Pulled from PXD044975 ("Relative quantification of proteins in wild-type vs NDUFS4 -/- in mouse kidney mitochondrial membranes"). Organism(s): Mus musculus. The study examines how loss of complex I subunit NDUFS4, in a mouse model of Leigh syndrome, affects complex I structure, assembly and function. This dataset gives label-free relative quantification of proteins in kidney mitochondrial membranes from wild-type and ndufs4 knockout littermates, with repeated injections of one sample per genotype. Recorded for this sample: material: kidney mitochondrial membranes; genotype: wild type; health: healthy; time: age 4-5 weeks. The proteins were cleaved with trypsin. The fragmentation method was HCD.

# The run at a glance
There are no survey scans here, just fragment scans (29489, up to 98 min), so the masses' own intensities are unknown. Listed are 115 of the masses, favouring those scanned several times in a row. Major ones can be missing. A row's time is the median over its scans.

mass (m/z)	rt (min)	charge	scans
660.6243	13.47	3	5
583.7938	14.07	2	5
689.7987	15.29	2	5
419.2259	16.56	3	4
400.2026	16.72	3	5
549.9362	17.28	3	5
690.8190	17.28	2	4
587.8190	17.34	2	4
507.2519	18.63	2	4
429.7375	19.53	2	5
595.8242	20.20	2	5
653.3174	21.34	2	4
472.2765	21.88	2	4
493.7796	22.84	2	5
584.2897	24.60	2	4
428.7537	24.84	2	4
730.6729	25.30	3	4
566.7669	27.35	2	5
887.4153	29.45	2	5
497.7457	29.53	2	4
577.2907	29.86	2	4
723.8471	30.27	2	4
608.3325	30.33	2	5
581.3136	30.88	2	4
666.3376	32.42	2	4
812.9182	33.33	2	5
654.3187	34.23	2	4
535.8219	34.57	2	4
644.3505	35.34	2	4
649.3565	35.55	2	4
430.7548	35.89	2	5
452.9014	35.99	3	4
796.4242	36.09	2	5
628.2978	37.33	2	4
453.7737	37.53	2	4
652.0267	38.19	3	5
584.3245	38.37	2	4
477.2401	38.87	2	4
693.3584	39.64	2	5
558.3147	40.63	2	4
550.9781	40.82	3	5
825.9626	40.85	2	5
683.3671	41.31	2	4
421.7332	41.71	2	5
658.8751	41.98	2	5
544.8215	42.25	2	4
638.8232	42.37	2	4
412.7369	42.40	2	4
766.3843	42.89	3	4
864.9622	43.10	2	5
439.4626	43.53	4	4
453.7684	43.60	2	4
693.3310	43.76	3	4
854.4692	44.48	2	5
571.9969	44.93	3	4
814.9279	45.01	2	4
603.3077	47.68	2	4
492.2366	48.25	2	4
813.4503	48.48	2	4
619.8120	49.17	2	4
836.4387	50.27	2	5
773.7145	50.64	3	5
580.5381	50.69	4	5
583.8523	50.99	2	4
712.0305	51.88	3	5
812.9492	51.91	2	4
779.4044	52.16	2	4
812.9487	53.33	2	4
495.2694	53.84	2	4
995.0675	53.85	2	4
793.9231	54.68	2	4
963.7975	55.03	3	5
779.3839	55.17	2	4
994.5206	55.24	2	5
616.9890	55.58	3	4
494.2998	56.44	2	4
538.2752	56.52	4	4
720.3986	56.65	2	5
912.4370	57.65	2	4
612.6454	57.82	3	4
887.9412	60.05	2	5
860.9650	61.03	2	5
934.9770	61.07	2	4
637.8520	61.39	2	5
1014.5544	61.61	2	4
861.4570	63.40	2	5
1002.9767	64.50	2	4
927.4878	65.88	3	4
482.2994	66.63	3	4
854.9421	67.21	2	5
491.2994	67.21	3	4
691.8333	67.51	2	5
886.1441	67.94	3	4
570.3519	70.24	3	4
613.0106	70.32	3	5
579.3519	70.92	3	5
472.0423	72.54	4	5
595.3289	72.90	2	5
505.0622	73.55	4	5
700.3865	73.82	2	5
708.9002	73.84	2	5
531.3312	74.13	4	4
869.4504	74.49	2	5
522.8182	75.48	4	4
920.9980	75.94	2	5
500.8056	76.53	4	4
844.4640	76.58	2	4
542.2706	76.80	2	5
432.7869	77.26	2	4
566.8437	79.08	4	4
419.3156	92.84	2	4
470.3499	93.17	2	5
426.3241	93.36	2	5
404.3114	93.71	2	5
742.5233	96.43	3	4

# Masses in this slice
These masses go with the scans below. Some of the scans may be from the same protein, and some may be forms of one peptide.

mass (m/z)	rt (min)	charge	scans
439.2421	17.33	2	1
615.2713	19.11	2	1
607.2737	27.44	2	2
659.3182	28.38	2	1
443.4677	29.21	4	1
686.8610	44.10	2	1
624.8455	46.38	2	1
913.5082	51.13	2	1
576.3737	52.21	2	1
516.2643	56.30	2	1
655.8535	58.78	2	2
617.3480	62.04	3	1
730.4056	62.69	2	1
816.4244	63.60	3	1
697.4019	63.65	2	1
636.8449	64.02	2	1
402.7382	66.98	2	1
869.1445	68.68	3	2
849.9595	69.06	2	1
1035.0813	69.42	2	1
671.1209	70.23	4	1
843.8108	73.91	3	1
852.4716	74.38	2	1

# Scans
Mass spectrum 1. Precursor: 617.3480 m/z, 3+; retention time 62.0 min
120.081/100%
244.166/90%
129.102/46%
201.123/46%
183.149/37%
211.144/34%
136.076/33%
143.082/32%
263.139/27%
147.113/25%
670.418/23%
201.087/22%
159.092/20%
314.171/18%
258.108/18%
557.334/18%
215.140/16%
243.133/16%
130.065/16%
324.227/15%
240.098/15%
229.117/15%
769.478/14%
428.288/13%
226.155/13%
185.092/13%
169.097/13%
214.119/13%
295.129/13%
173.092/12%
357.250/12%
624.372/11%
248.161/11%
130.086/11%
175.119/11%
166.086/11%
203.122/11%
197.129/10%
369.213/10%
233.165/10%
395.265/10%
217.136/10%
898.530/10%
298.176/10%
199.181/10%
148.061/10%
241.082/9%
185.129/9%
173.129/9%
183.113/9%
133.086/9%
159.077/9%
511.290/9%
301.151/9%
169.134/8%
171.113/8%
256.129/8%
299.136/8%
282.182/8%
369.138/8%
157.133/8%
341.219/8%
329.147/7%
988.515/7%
Fragment assignments: 147.113 [y1 +K]; 244.166 [y2 +P]; 357.250 [y3 +L]; 428.288 [y4 +A]; 557.334 [y5 +E]; 670.418 [y6 +L]; 769.478 [y7 +V]; 898.530 [y8 +E]; 143.082 [b2 +AA]; 214.119 [b3 +A]; 301.151 [b4 +S]; 511.290 [b6 +PL]; 624.372 [b7 +I]; 129.102 [y1-H2O]; 130.086 [y1-NH3]; 226.155 [y2-H2O]; 256.129 [internal ASP]; 282.182 [internal ALP]; 298.176 [internal SPL]; 314.171 [internal IAE]; 324.227 [internal PLI]; 329.147 [internal AEQ]; 369.213 [internal ASPL]; 395.265 [internal PLIA]
Match: AAASPLIAEQEVLEALPK
Chance of being right: 99%
Protein: Neutral cholesterol ester hydrolase 1 (Nceh1, Q8BLF1)

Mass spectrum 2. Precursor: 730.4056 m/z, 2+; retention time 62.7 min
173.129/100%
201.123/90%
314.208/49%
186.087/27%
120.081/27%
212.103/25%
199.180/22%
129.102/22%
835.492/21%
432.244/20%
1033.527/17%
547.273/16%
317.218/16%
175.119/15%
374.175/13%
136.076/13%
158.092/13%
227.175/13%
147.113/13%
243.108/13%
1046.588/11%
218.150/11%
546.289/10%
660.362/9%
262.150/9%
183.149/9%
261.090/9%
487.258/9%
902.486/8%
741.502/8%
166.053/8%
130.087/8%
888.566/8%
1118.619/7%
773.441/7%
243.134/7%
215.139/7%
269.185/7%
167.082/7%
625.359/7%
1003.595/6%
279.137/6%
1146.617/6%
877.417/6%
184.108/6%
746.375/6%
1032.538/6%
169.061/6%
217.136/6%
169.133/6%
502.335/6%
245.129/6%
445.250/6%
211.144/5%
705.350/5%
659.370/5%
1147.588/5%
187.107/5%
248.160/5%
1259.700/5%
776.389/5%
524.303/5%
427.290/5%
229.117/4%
Fragment assignments: none
Match: unknown

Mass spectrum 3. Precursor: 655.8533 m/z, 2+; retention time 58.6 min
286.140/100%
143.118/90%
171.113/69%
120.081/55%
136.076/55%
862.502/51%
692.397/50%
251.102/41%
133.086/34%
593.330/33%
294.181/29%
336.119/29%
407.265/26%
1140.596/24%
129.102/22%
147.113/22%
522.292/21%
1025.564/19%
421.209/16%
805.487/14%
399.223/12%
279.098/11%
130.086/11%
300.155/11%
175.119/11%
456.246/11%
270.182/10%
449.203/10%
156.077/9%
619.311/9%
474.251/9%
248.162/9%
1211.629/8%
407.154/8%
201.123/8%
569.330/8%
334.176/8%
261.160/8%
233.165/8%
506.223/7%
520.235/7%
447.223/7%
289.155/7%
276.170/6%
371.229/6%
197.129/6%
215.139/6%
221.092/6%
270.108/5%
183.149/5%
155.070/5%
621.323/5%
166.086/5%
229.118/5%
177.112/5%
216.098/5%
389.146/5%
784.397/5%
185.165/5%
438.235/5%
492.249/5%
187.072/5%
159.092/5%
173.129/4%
Fragment assignments: 147.113 [y1 +K]; 294.181 [y2 +F]; 407.265 [y3 +L]; 522.292 [y4 +D]; 593.330 [y5 +A]; 692.397 [y6 +V]; 805.487 [y7 +I]; 862.502 [y8 +G]; 1025.564 [y9 +Y]; 1140.596 [y10 +D]; 1211.629 [y11 +A]; 171.113 [b2 +VA]; 286.140 [b3 +D]; 449.203 [b4 +Y]; 506.223 [b5 +G]; 619.311 [b6 +I]; 129.102 [y1-H2O]; 130.086 [y1-NH3]; 276.170 [y2-H2O]; 143.118 [a2]; 421.209 [a4]; 187.072 [internal AD]; 201.123 [internal DL-CO]; 221.092 [internal YG]; 229.118 [internal DL]; 233.165 [internal LF-CO]; 251.102 [internal DY-CO]; 261.160 [internal LF]; 270.182 [internal GIV]; 279.098 [internal DY]; 300.155 [internal ADL]; 334.176 [internal YGI]; 336.119 [internal DYG]; 399.223 [internal IVAD]; 407.154 [internal ADYG]; 447.223 [internal ADLF]; 120.081 [immonium F]; 136.076 [immonium Y]
Match: VADYGIVADLFK
Chance of being right: 99%
Protein: Electron transfer flavoprotein subunit alpha, mitochondrial (Etfa, Q99LC5)

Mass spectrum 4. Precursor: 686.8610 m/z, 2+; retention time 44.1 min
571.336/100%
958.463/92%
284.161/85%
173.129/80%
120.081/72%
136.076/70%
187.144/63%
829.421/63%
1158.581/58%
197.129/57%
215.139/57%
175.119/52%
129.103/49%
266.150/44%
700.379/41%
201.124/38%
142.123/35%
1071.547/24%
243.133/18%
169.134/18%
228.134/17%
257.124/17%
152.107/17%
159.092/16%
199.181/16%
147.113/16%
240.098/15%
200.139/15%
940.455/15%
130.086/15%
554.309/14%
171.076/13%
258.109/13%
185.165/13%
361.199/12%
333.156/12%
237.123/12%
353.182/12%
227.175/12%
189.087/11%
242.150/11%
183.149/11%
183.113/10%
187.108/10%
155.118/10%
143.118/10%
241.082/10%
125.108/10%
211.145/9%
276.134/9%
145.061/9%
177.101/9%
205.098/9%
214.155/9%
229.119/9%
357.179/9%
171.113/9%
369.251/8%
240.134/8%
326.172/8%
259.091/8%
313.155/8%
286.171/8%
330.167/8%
Fragment assignments: 175.119 [y1 +R]; 361.199 [y2 +W]; 571.336 [y4 +PL]; 700.379 [y5 +E]; 829.421 [y6 +E]; 958.463 [y7 +E]; 1071.547 [y8 +I]; 1158.581 [y9 +S]; 215.139 [b2 +LT]; 554.309 [y4-NH3]; 940.455 [y7-H2O]; 197.129 [b2-H2O]; 284.161 [b3-H2O]; 187.144 [a2]; 171.076 [internal TS-H2O]; 173.129 [internal SI-CO]; 183.113 [internal SI-H2O]; 183.149 [internal PL-CO]; 189.087 [internal TS]; 201.124 [internal SI]; 211.145 [internal PL]; 241.082 [internal EE-H2O]; 243.133 [internal IE]; 259.091 [internal EE]; 330.167 [internal SIE]; 159.092 [immonium W]
Match: LTSIEEEPLWR
Chance of being right: 99%
Protein: Sodium/glucose cotransporter 4 (Slc5a9, Q8VDT1)

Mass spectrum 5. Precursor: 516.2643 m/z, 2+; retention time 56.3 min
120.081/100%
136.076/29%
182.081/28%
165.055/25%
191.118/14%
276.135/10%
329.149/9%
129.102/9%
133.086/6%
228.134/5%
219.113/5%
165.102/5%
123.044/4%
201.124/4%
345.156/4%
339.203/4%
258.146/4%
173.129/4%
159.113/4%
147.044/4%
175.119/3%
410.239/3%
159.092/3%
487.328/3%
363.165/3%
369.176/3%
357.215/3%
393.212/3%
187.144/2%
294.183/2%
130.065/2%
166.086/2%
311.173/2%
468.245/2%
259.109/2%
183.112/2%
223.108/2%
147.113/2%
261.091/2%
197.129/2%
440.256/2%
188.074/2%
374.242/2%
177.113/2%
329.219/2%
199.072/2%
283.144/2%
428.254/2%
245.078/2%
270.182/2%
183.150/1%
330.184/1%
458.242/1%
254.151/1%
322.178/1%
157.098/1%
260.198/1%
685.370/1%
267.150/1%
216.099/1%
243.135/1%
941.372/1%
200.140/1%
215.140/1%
Fragment assignments: 182.081 [y1 +Y]; 329.149 [y2 +F]; 276.135 [b2 +FQ]; 363.165 [b3 +S]; 259.109 [b2-NH3]; 345.156 [b3-H2O]; 458.242 [b4-H2O]; 685.370 [b7-H2O]; 129.102 [internal GV-CO]; 157.098 [internal GV]; 173.129 [internal SL-CO]; 183.112 [internal SL-H2O]; 191.118 [internal AF-CO]; 201.124 [internal SL]; 216.099 [internal QS]; 219.113 [internal AF]; 228.134 [internal GVA]; 258.146 [internal SLG]; 270.182 [internal LGV]; 357.215 [internal SLGV]; 120.081 [immonium F]; 136.076 [immonium Y]
Match: FQSLGVAFY
Chance of being right: 95%
Protein: Ras-related protein Rab-7a (Rab7a, P51150)

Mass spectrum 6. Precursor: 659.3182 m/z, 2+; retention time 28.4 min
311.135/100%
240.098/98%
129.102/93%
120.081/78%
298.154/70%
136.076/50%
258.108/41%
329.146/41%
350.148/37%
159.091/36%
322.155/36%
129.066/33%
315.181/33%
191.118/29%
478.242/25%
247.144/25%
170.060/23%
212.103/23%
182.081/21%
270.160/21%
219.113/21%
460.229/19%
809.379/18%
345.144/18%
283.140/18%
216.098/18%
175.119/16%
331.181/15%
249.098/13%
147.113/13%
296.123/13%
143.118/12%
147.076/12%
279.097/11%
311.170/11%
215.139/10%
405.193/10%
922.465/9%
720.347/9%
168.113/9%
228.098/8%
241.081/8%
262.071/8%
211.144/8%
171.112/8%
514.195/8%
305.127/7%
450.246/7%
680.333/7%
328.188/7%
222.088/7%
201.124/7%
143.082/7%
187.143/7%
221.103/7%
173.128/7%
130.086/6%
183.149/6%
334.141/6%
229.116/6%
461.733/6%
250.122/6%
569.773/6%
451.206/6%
Fragment assignments: none
Match: not identified

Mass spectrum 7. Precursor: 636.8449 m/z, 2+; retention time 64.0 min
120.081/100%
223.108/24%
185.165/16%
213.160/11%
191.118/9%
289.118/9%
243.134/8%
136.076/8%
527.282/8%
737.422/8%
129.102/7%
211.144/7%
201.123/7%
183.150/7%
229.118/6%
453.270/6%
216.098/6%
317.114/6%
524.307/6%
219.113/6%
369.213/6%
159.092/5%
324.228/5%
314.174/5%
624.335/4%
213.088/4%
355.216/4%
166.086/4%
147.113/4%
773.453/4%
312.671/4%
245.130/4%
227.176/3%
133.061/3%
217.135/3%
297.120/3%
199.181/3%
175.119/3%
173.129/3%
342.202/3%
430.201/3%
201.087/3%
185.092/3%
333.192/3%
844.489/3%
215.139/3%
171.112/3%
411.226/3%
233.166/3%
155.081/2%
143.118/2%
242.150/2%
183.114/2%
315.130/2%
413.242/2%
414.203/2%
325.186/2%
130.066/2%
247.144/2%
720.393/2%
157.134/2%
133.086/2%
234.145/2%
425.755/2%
Fragment assignments: 223.108 [y2 +FG]; 213.160 [b2 +IV]; 342.202 [b3 +E]; 413.242 [b4 +A]; 527.282 [b5 +N]; 624.335 [b6 +P]; 737.422 [b7 +L]; 720.393 [b7-NH3]; 185.165 [a2]; 183.150 [internal PL-CO]; 191.118 [internal AF-CO]; 199.181 [internal LL-CO]; 201.087 [internal EA]; 201.123 [internal VE-CO]; 211.144 [internal PL]; 215.139 [internal LE-CO]; 219.113 [internal AF]; 227.176 [internal LL]; 229.118 [internal VE]; 243.134 [internal LE]; 297.120 [internal EAN-H2O]; 314.174 [internal LEA]; 315.130 [internal EAN]; 324.228 [internal PLL]; 325.186 [internal NPL]; 453.270 [internal PLLE]; 524.307 [internal PLLEA]; 120.081 [immonium F]
Match: IVEANPLLEAFG
Chance of being right: 99%
Protein: Unconventional myosin-VI (Myo6, Q64331)

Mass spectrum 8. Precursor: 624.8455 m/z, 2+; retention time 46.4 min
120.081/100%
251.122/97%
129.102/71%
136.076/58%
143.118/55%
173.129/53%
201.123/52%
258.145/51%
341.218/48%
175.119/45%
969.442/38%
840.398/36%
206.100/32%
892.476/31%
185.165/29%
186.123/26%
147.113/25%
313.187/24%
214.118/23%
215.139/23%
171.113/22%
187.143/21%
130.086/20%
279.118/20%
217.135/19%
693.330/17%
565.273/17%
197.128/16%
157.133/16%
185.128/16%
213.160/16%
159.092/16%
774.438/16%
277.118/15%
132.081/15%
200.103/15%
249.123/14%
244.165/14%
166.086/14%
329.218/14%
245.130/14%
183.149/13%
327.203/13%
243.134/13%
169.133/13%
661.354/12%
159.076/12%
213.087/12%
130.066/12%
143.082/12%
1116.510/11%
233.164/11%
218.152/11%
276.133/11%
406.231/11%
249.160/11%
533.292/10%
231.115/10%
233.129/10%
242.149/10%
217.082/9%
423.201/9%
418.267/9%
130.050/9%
Fragment assignments: 147.113 [y1 +K]; 218.152 [y2 +A]; 406.231 [y4 +TS]; 892.476 [y8]; 201.123 [b2 +SL]; 258.145 [b3 +G]; 129.102 [y1-H2O]; 130.086 [y1-NH3]; 173.129 [a2]; 120.081 [immonium F]
Match: SLGVPFLETSAK
Chance of being right: 99%
Protein: Ras-related protein Rab-1B (Rab1b, Q9D1G1)

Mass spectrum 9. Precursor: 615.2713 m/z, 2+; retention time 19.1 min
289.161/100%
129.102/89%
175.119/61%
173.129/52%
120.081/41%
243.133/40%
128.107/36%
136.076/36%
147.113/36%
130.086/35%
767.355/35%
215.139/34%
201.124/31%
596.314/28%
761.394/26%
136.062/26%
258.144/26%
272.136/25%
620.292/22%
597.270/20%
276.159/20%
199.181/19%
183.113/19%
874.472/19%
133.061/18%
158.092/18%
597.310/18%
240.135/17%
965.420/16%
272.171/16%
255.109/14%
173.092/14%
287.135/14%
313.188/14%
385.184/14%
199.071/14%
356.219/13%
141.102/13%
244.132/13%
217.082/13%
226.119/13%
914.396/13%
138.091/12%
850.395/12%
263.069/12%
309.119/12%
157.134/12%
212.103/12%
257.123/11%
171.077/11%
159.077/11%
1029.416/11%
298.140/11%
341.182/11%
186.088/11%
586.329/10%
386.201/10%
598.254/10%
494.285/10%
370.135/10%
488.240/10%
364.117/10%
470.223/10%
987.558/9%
Fragment assignments: 147.113 [y1 +K]; 276.159 [y2 +E]; 620.292 [y5 +TDQ]; 767.355 [y6 +F]; 914.396 [y7 +M[+15.9949]]; 1029.416 [y8 +D]; 201.124 [b2 +VT]; 129.102 [y1-H2O]; 130.086 [y1-NH3]; 258.144 [y2-H2O]; 386.201 [y3-H2O]; 850.395 [y7-CH4SO]; 965.420 [y8-CH4SO]; 183.113 [b2-H2O]; 298.140 [b3-H2O]; 173.129 [a2]; 364.117 [internal TDM[+15.9949]]; 120.081 [immonium F]
Match: VTDM[+15.9949]FTDQEK
Chance of being right: 99%
Protein: Coiled-coil domain-containing protein 90B, mitochondrial (Ccdc90b, Q8C3X2)

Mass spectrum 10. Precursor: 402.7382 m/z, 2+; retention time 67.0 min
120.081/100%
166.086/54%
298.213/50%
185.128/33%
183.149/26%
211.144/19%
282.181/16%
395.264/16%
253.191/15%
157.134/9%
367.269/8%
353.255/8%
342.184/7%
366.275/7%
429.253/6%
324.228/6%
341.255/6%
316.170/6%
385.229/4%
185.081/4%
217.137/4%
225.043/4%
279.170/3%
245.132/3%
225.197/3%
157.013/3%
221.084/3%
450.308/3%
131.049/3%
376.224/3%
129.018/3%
Fragment assignments: 166.086 [y1 +F]; 279.170 [y2 +L]; 376.224 [y3 +P]; 185.128 [b2 +IA]; 298.213 [b3 +L]; 429.253 [b4 +M]; 157.134 [a2]; 183.149 [internal PL-CO]; 211.144 [internal PL]; 217.137 [internal LM-CO]; 245.132 [internal LM]; 316.170 [internal ALM]; 342.184 [internal LMP]; 120.081 [immonium F]
Match: IALMPLF
Chance of being right: 95%
Protein: NADH dehydrogenase [ubiquinone] 1 alpha subcomplex subunit 13 (Ndufa13, Q9ERS2)

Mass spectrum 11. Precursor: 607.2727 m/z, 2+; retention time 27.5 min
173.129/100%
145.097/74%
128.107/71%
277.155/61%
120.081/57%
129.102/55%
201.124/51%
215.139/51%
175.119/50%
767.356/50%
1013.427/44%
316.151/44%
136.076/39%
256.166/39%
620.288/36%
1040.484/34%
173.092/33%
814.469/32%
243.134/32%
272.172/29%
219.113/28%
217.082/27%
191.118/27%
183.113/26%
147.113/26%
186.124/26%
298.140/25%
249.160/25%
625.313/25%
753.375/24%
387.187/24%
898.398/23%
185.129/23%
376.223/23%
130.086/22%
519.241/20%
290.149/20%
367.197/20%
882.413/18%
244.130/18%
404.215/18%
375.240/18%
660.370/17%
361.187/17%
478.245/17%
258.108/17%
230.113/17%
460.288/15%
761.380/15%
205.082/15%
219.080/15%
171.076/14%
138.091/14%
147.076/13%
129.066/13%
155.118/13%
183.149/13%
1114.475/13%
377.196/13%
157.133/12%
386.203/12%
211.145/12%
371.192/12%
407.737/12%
Relative to scan 9, the neutral mass is about 16.00 Da lighter. Recurring here: scan 9's b2, y1, y5 and y6. Shifted by that mass: that scan's y7 to 898.398, y8 to 1013.427.
Fragment assignments: 147.113 [y1 +K]; 404.215 [y3 +QE]; 519.241 [y4 +D]; 620.288 [y5 +T]; 767.356 [y6 +F]; 898.398 [y7 +M]; 1013.427 [y8 +D]; 1114.475 [y9 +T]; 201.124 [b2 +VT]; 316.151 [b3 +D]; 129.102 [y1-H2O]; 130.086 [y1-NH3]; 386.203 [y3-H2O]; 387.187 [y3-NH3]; 183.113 [b2-H2O]; 298.140 [b3-H2O]; 173.129 [a2]; 120.081 [immonium F]
Match: VTDMFTDQEK
Chance of being right: 99%
Protein: Coiled-coil domain-containing protein 90B, mitochondrial (Ccdc90b, Q8C3X2)

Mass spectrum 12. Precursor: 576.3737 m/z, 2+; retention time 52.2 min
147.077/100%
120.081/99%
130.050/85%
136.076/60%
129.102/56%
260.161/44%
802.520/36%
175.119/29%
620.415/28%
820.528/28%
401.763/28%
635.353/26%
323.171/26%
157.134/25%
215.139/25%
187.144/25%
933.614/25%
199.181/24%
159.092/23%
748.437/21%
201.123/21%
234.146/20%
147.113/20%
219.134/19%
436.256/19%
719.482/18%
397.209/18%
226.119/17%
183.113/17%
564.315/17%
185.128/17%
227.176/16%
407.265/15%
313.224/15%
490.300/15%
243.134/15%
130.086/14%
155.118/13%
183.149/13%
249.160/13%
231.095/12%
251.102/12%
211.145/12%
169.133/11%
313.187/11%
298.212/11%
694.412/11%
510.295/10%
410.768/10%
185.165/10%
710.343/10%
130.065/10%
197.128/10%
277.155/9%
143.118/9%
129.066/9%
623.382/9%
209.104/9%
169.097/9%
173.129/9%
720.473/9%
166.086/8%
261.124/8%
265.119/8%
Fragment assignments: 219.134 [y2 +LS]; 313.224 [b3 +KLA]; 620.415 [b6 +PPL]; 719.482 [b7 +V]; 820.528 [b8 +T]; 410.768 [b8²⁺]; 933.614 [b9 +L]; 201.123 [y2-H2O]; 490.300 [b5-NH3]; 802.520 [b8-H2O]; 401.763 [b8-H2O²⁺]
Match: KLAPPLVTLLS
Chance of being right: 99%
Protein: AP-2 complex subunit beta (Ap2b1, Q9DBG3) (or a close relative)

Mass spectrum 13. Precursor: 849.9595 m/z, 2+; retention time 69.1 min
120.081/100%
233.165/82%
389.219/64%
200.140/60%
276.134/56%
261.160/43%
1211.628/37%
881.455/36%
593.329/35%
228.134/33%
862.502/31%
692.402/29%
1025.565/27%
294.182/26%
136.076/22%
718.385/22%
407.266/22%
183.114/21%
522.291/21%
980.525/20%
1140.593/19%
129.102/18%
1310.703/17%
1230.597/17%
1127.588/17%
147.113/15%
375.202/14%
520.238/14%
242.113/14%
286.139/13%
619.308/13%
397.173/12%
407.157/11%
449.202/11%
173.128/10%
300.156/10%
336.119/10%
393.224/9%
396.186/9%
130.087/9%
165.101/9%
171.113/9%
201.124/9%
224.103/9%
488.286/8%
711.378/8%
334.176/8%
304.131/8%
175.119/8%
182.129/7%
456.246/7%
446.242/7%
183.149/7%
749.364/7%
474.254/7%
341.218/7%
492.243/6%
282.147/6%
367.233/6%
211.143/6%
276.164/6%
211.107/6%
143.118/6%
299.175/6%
Relative to scan 3, this peptide measures about 388.21 Da heavier. The peaks in common include scan 3's y3, y4, y5, y6, y8, y9, y10 and y11.
Fragment assignments: 147.113 [y1 +K]; 294.182 [y2 +F]; 407.266 [y3 +L]; 522.291 [y4 +D]; 593.329 [y5 +A]; 692.402 [y6 +V]; 862.502 [y8 +GI]; 1025.565 [y9 +Y]; 1140.593 [y10 +D]; 1211.628 [y11 +A]; 1310.703 [y12 +V]; 261.160 [b2 +IF]; 389.219 [b3 +Q]; 488.286 [b4 +V]; 129.102 [y1-H2O]; 130.087 [y1-NH3]; 233.165 [a2]; 143.118 [internal VA-CO]; 171.113 [internal VA]; 200.140 [internal QV-CO]; 228.134 [internal QV]; 276.134 [internal FQ]; 286.139 [internal VAD]; 300.156 [internal ADL]; 334.176 [internal YGI]; 336.119 [internal DYG]; 341.218 [internal GIVA]; 375.202 [internal FQV]; 407.157 [internal ADYG]; 446.242 [internal FQVA]; 449.202 [internal VADY]; 120.081 [immonium F]; 136.076 [immonium Y]
Match: IFQVADYGIVADLFK
Chance of being right: 99%
Protein: Electron transfer flavoprotein subunit alpha, mitochondrial (Etfa, Q99LC5)

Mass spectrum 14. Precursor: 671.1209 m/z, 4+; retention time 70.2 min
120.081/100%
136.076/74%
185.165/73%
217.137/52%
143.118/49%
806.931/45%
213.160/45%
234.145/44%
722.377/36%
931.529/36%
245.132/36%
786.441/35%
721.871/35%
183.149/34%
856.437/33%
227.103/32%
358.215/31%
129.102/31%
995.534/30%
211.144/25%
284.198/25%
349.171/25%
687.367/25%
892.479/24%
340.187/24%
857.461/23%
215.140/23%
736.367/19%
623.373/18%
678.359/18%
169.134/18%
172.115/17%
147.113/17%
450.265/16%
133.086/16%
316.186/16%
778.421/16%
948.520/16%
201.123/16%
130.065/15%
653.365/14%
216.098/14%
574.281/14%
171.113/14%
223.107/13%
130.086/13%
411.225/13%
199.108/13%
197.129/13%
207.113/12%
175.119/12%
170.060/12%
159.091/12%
Fragment assignments: 147.113 [y1 +K]; 234.145 [y2 +S]; 349.171 [y3 +D]; 736.367 [y7]; 678.359 [y13²⁺]; 721.871 [y14²⁺ +S]; 778.421 [y15²⁺ +I]; 806.931 [y16²⁺ +G]; 948.520 [y19²⁺ +IAV]; 213.160 [b2 +IV]; 284.198 [b3 +A]; 623.373 [b6 +PEL]; 786.441 [b7 +Y]; 129.102 [y1-H2O]; 130.086 [y1-NH3]; 185.165 [a2]; 216.098 [internal SGA]; 340.187 [internal PEL]; 411.225 [internal APEL]; 687.367 [internal PELYIA]; 136.076 [immonium Y]; 722.377 [y14²⁺ M+1]
Match: IVAPELYIAVGISGAIQHLAGMKDSK
Chance of being right: 90%
Protein: Electron transfer flavoprotein subunit alpha, mitochondrial (Etfa, Q99LC5)

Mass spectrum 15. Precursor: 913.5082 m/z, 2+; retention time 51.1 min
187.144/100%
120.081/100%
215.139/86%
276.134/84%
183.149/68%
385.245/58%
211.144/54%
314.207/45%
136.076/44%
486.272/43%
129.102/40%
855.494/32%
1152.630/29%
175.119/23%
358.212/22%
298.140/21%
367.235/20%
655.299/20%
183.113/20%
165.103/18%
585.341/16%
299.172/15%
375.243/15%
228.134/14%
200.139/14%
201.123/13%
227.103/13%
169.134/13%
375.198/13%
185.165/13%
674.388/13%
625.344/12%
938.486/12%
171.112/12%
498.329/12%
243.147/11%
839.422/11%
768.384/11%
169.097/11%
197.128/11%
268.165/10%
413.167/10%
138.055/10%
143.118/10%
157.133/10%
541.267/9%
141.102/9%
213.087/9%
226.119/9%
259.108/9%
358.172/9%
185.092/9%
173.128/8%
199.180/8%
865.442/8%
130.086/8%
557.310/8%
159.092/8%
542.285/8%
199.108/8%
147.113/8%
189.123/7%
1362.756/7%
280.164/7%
Fragment assignments: 189.123 [y2 +VA]; 674.388 [y6]; 215.139 [b2 +TI]; 314.207 [b3 +V]; 385.245 [b4 +A]; 498.329 [b5 +I]; 855.494 [b8 +NKD]; 1152.630 [b11 +PEA]; 625.344 [b12²⁺ +P]; 1362.756 [b13 +I]; 171.112 [y2-H2O]; 299.172 [y3-H2O]; 197.128 [b2-H2O]; 367.235 [b4-H2O]; 187.144 [a2]; 298.140 [internal PEA]; 358.172 [internal NKD]; 358.212 [internal PIF]; 413.167 [internal DPEA]; 486.272 [internal PIFQ]; 585.341 [internal PIFQV]; 120.081 [immonium F]
Match: TIVAINKDPEAPIFQVA
Chance of being right: 99%
Protein: Electron transfer flavoprotein subunit alpha, mitochondrial (Etfa, Q99LC5)

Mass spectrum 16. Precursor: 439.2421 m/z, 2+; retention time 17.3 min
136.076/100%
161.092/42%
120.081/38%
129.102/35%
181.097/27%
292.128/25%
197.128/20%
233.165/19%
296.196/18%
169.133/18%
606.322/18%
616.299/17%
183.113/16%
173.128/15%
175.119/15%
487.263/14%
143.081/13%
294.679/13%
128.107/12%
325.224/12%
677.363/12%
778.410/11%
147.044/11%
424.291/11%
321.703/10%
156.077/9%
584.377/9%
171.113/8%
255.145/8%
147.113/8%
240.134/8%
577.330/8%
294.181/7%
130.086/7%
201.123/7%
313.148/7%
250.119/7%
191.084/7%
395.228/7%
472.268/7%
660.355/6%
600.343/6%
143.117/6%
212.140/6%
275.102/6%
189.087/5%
Fragment assignments: 147.113 [y1 +K]; 294.181 [y2 +F]; 395.228 [y3 +T]; 606.322 [y5 +PN]; 677.363 [y6 +A]; 778.410 [y7 +T]; 201.123 [b2 +VT]; 129.102 [y1-H2O]; 130.086 [y1-NH3]; 183.113 [b2-H2O]; 173.128 [a2]; 313.148 [internal PNT]; 120.081 [immonium F]
Match: VTAPNTFK
Chance of being right: 99%
Protein: Ras-related protein Rab-7a (Rab7a, P51150)

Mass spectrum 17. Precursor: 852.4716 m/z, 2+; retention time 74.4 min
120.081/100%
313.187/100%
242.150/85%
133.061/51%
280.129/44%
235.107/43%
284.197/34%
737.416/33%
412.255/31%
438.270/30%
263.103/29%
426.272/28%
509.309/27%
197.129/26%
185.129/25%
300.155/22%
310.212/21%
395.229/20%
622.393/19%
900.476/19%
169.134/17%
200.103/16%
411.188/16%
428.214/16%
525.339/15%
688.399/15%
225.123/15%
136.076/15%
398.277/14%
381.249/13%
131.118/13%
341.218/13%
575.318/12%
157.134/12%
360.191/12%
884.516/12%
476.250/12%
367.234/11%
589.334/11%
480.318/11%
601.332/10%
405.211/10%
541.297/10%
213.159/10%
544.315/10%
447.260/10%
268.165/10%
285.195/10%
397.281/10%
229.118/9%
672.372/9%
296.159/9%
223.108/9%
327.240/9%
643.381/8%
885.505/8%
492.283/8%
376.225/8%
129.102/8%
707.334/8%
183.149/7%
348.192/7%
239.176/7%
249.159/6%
Fragment assignments: 133.061 [y1 +N]; 280.129 [y2 +F]; 707.334 [y6]; 242.150 [b2 +LQ]; 313.187 [b3 +A]; 426.272 [b4 +L]; 525.339 [b5 +V]; 688.399 [b6 +Y]; 884.516 [b8 +PV]; 263.103 [y2-NH3]; 225.123 [b2-NH3]; 296.159 [b3-NH3]; 285.195 [a3]; 398.277 [a4]; 157.134 [internal AL-CO]; 169.134 [internal PV-CO]; 185.129 [internal AL]; 197.129 [internal PV]; 200.103 [internal QA]; 213.159 [internal LV]; 229.118 [internal LD]; 284.197 [internal ALV]; 300.155 [internal ALD]; 310.212 [internal PVL]; 341.218 [internal VLQ]; 360.191 [internal VYP]; 376.225 [internal LVY]; 412.255 [internal QALV]; 428.214 [internal QALD]; 438.270 [internal PVLQ]; 447.260 [internal ALVY]; 509.309 [internal PVLQA]; 622.393 [internal PVLQAL]; 120.081 [immonium F]; 136.076 [immonium Y]
Match: LQALVYPVLQALDFN
Chance of being right: 99%
Protein: Neutral cholesterol ester hydrolase 1 (Nceh1, Q8BLF1)

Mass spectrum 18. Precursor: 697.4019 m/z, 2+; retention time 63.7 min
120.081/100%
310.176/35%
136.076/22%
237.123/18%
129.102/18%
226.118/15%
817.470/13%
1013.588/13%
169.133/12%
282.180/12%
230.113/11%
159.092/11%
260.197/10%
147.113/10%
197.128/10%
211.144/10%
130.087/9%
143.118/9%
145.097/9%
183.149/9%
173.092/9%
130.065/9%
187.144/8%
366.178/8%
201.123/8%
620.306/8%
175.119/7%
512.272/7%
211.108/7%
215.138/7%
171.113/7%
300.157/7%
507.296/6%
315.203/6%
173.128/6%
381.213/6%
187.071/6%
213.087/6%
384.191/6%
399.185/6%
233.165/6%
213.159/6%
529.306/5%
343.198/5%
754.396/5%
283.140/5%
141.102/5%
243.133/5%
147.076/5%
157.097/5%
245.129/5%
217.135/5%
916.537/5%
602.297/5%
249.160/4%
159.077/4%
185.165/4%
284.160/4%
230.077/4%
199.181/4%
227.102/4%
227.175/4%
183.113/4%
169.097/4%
Fragment assignments: 147.113 [y1 +K]; 260.197 [y2 +I]; 817.470 [y7]; 916.537 [y8 +V]; 1013.588 [y9 +P]; 507.296 [y9²⁺]; 211.108 [b2 +LN[-17.0265]]; 310.176 [b3 +V]; 381.213 [b4 +A]; 129.102 [y1-H2O]; 130.087 [y1-NH3]; 183.113 [a2]; 282.180 [a3]; 284.160 [internal PVS]; 399.185 [internal PVSD]; 512.272 [internal PVSDI]
Match: LN[-17.0265]VAPVSDIIEIK
Chance of being right: 70%
Other candidates: other, 30%
Protein: Electron transfer flavoprotein subunit alpha, mitochondrial (Etfa, Q99LC5), if the peptide is right

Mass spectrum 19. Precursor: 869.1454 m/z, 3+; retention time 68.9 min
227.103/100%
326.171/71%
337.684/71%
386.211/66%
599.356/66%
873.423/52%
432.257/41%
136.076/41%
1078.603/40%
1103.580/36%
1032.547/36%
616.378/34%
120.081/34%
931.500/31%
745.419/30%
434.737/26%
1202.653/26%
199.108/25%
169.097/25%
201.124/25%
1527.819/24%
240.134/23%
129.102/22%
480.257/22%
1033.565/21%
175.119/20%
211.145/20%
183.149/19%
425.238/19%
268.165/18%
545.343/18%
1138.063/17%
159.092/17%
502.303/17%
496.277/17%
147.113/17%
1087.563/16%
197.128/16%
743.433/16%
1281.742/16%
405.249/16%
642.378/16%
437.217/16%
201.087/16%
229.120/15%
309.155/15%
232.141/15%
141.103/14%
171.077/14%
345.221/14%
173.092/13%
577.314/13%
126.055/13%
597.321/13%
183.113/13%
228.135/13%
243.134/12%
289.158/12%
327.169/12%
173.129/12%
Fragment assignments: 175.119 [y1 +R]; 232.141 [y2 +G]; 345.221 [y3 +L]; 432.257 [y4 +S]; 545.343 [y5 +I]; 616.378 [y6 +A]; 745.419 [y7 +E]; 931.500 [y8 +W]; 1032.547 [y9 +T]; 1103.580 [y10 +A]; 1202.653 [y11 +V]; 1527.819 [y14 +PEV]; 480.257 [b4]; 577.314 [b5 +P]; 289.158 [b5²⁺]; 337.684 [b6²⁺ +P]; 386.211 [b7²⁺ +P]; 434.737 [b8²⁺ +P]; 1078.603 [b10 +PI]; 599.356 [y6-NH3]; 173.092 [internal AT]; 173.129 [internal IS-CO]; 183.113 [internal IS-H2O]; 183.149 [internal PI-CO]; 199.108 [internal PE-CO]; 201.087 [internal EA]; 201.124 [internal IS]; 211.145 [internal PI]; 227.103 [internal PE]; 229.120 [internal EV]; 309.155 [internal TQP-H2O]; 326.171 [internal PEV]; 327.169 [internal TQP]; 405.249 [internal PPPI]; 425.238 [internal PEVV]; 496.277 [internal PEVVA]; 502.303 [internal PPPPI]; 597.321 [internal PEVVAT]; 159.092 [immonium W]
Match: IHTQPPPPPIPEVVATWEAISLGR
Chance of being right: 99%
Protein: Acyl-coenzyme A synthetase ACSM5, mitochondrial (Acsm5, Q8BGA8)

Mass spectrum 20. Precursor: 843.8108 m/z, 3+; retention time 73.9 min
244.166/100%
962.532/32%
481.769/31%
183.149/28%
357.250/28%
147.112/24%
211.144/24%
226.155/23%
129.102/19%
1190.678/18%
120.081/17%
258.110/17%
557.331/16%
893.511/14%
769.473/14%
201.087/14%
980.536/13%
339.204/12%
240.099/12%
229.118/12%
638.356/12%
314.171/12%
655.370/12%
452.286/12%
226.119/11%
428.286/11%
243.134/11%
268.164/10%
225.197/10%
Against scan 1, the neutral mass is about 679.39 Da heavier. Shared peaks include that scan's y1, y2, y3, y4 and y5. Shifted by that mass: scan 1's b3 to 893.511 (b9 here), b4 to 980.536 (b10 here), b6 to 1190.678 (b12 here).
Fragment assignments: 147.112 [y1 +K]; 244.166 [y2 +P]; 357.250 [y3 +L]; 428.286 [y4 +A]; 557.331 [y5 +E]; 211.144 [b2 +IP]; 339.204 [b3 +Q]; 452.286 [b4 +L]; 893.511 [b9]; 980.536 [b10 +S]; 1190.678 [b12 +PL]; 129.102 [y1-H2O]; 226.155 [y2-H2O]; 962.532 [b10-H2O]; 183.149 [a2]; 201.087 [internal AE]; 226.119 [internal PQ]; 229.118 [internal LD]; 240.099 [internal EQ-H2O]; 243.134 [internal LE]; 258.110 [internal EQ]; 314.171 [internal IAE]
Match: IPQLLDAAASPLIAEQEVLEALPK
Chance of being right: 99%
Protein: Neutral cholesterol ester hydrolase 1 (Nceh1, Q8BLF1)

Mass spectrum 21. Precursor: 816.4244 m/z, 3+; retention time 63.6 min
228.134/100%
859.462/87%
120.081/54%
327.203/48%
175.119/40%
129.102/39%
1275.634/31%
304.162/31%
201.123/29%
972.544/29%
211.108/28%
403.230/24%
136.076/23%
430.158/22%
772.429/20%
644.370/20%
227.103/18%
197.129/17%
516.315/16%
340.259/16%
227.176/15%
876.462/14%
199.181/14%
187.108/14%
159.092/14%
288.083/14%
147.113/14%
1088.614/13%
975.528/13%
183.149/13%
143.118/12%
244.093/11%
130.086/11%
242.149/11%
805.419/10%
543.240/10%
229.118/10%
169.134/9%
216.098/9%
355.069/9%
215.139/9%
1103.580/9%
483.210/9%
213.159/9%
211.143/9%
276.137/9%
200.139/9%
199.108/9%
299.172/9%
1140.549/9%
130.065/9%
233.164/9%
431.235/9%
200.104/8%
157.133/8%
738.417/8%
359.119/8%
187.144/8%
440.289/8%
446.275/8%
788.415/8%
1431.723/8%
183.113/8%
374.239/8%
Fragment assignments: 175.119 [y1 +R]; 304.162 [y2 +E]; 403.230 [y3 +V]; 516.315 [y4 +L]; 644.370 [y5 +Q]; 772.429 [y6 +Q]; 859.462 [y7 +S]; 972.544 [y8 +I]; 1103.580 [y9 +M]; 1275.634 [y11 +GD]; 1431.723 [y13 +GV]; 228.134 [b2 +VQ]; 327.203 [b3 +V]; 440.289 [b4 +L]; 211.108 [b2-NH3]; 738.417 [b8-H2O]; 200.139 [a2]; 183.113 [internal SL-H2O]; 187.144 [internal LT-CO]; 197.129 [internal LT-H2O]; 201.123 [internal SL]; 213.159 [internal VL]; 215.139 [internal LT]; 216.098 [internal SQ]; 229.118 [internal VE]; 242.149 [internal QL]
Match: VQVLTAGSLM[+15.9949]GVGDMISQQLVER
Chance of being right: 99%
Protein: Mitochondrial inner membrane protein Mpv17 (Mpv17, P19258)
Probably mixed in: DDGAAILVAVSNMVQK (2+), giving 147.113 [y1]; 288.083 [b3]; 359.119 [b4]; 374.239 [y3]; 430.158 [b5]; 543.240 [b6]; 805.419 [y7]; 876.462 [y8]; 975.528 [y9]; 1088.614 [y10]

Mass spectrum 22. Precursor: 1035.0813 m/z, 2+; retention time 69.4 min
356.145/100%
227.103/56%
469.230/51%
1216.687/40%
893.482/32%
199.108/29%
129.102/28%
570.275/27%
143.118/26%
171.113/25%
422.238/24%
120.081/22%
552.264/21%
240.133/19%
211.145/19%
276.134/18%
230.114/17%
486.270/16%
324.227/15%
Fragment assignments: 422.238 [y3 +KQF]; 893.482 [y7]; 1216.687 [y10 +PLI]; 171.113 [b2 +GL]; 276.134 [y2-H2O]; 143.118 [a2]; 324.227 [internal LLP]; 356.145 [internal PEE]; 469.230 [internal LPEE]; 486.270 [internal TQKQ]; 570.275 [internal PEELT]; 120.081 [immonium F]
Match: GLLPEELTPLILETQKQF
Chance of being right: 60%
Other candidates: other, 40%
Protein: Electron transfer flavoprotein subunit alpha, mitochondrial (Etfa, Q99LC5), if the peptide is right

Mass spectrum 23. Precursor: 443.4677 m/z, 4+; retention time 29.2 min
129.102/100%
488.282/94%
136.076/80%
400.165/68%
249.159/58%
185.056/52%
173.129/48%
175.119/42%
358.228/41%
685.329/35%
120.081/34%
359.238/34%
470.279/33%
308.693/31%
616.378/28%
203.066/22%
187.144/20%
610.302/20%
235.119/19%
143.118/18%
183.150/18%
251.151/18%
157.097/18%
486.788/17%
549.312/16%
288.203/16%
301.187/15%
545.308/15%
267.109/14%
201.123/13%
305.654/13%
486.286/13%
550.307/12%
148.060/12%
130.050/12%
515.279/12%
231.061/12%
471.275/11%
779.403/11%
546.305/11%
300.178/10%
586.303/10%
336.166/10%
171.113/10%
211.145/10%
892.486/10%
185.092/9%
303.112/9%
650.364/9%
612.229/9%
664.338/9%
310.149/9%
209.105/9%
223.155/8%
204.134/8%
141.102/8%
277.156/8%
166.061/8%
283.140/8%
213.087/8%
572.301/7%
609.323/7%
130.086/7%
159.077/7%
Fragment assignments: 175.119 [y1 +R]; 288.203 [y2 +I]; 359.238 [y3 +A]; 488.282 [y4 +E]; 616.378 [y5 +K]; 308.693 [y5²⁺]; 358.228 [y6²⁺ +V]; 231.061 [b2 +DD]; 300.178 [y5-NH3²⁺]; 586.303 [y10-H2O²⁺]; 203.066 [a2]
Match: DDTLHETEDVKEAIR
Chance of being right: 99%
Protein: Cytochrome b-c1 complex subunit 7 (Uqcrb, Q9D855)

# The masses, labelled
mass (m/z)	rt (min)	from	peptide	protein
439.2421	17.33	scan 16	VTAPNTFK	Rab7a
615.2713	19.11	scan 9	VTDM[+15.9949]FTDQEK	Ccdc90b
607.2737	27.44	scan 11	VTDMFTDQEK	Ccdc90b
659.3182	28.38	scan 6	unknown	-
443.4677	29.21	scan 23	DDTLHETEDVKEAIR	Uqcrb
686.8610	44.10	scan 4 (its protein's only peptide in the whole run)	LTSIEEEPLWR	Slc5a9 (rests on one peptide)
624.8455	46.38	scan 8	SLGVPFLETSAK	Rab1b
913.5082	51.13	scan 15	TIVAINKDPEAPIFQVA	Etfa
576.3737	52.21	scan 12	KLAPPLVTLLS	Ap2b1 (or a close relative)
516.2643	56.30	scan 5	FQSLGVAFY	Rab7a
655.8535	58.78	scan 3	VADYGIVADLFK	Etfa
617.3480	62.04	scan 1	AAASPLIAEQEVLEALPK	Nceh1
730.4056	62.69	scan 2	unknown	-
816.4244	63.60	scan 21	VQVLTAGSLM[+15.9949]GVGDMISQQLVER	Mpv17
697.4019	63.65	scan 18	LN[-17.0265]VAPVSDIIEIK (uncertain)	Etfa, if the peptide is right
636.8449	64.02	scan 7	IVEANPLLEAFG	Myo6
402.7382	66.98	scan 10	IALMPLF	Ndufa13
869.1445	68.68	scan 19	IHTQPPPPPIPEVVATWEAISLGR	Acsm5
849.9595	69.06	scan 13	IFQVADYGIVADLFK	Etfa
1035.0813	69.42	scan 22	GLLPEELTPLILETQKQF (uncertain)	Etfa, if the peptide is right
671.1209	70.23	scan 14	IVAPELYIAVGISGAIQHLAGMKDSK	Etfa
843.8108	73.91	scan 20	IPQLLDAAASPLIAEQEVLEALPK	Nceh1
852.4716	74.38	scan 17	LQALVYPVLQALDFN	Nceh1

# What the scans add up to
- Scans 1, 17 and 20: 3 peptides of Neutral cholesterol ester hydrolase 1 (Nceh1, Q8BLF1). These scans cover residues 216-230 and 316-339 of its 408 residues.
- Scans 3, 13, 14 and 15: 4 peptides of Electron transfer flavoprotein subunit alpha, mitochondrial (Etfa, Q99LC5). These scans cover residues 269-321 of its 333 residues. Scans 18 and 22 may belong here too.
- Scans 5 and 16: 2 peptides of Ras-related protein Rab-7a (Rab7a, P51150). These scans cover residues 70-78 and 90-97 of its 207 residues.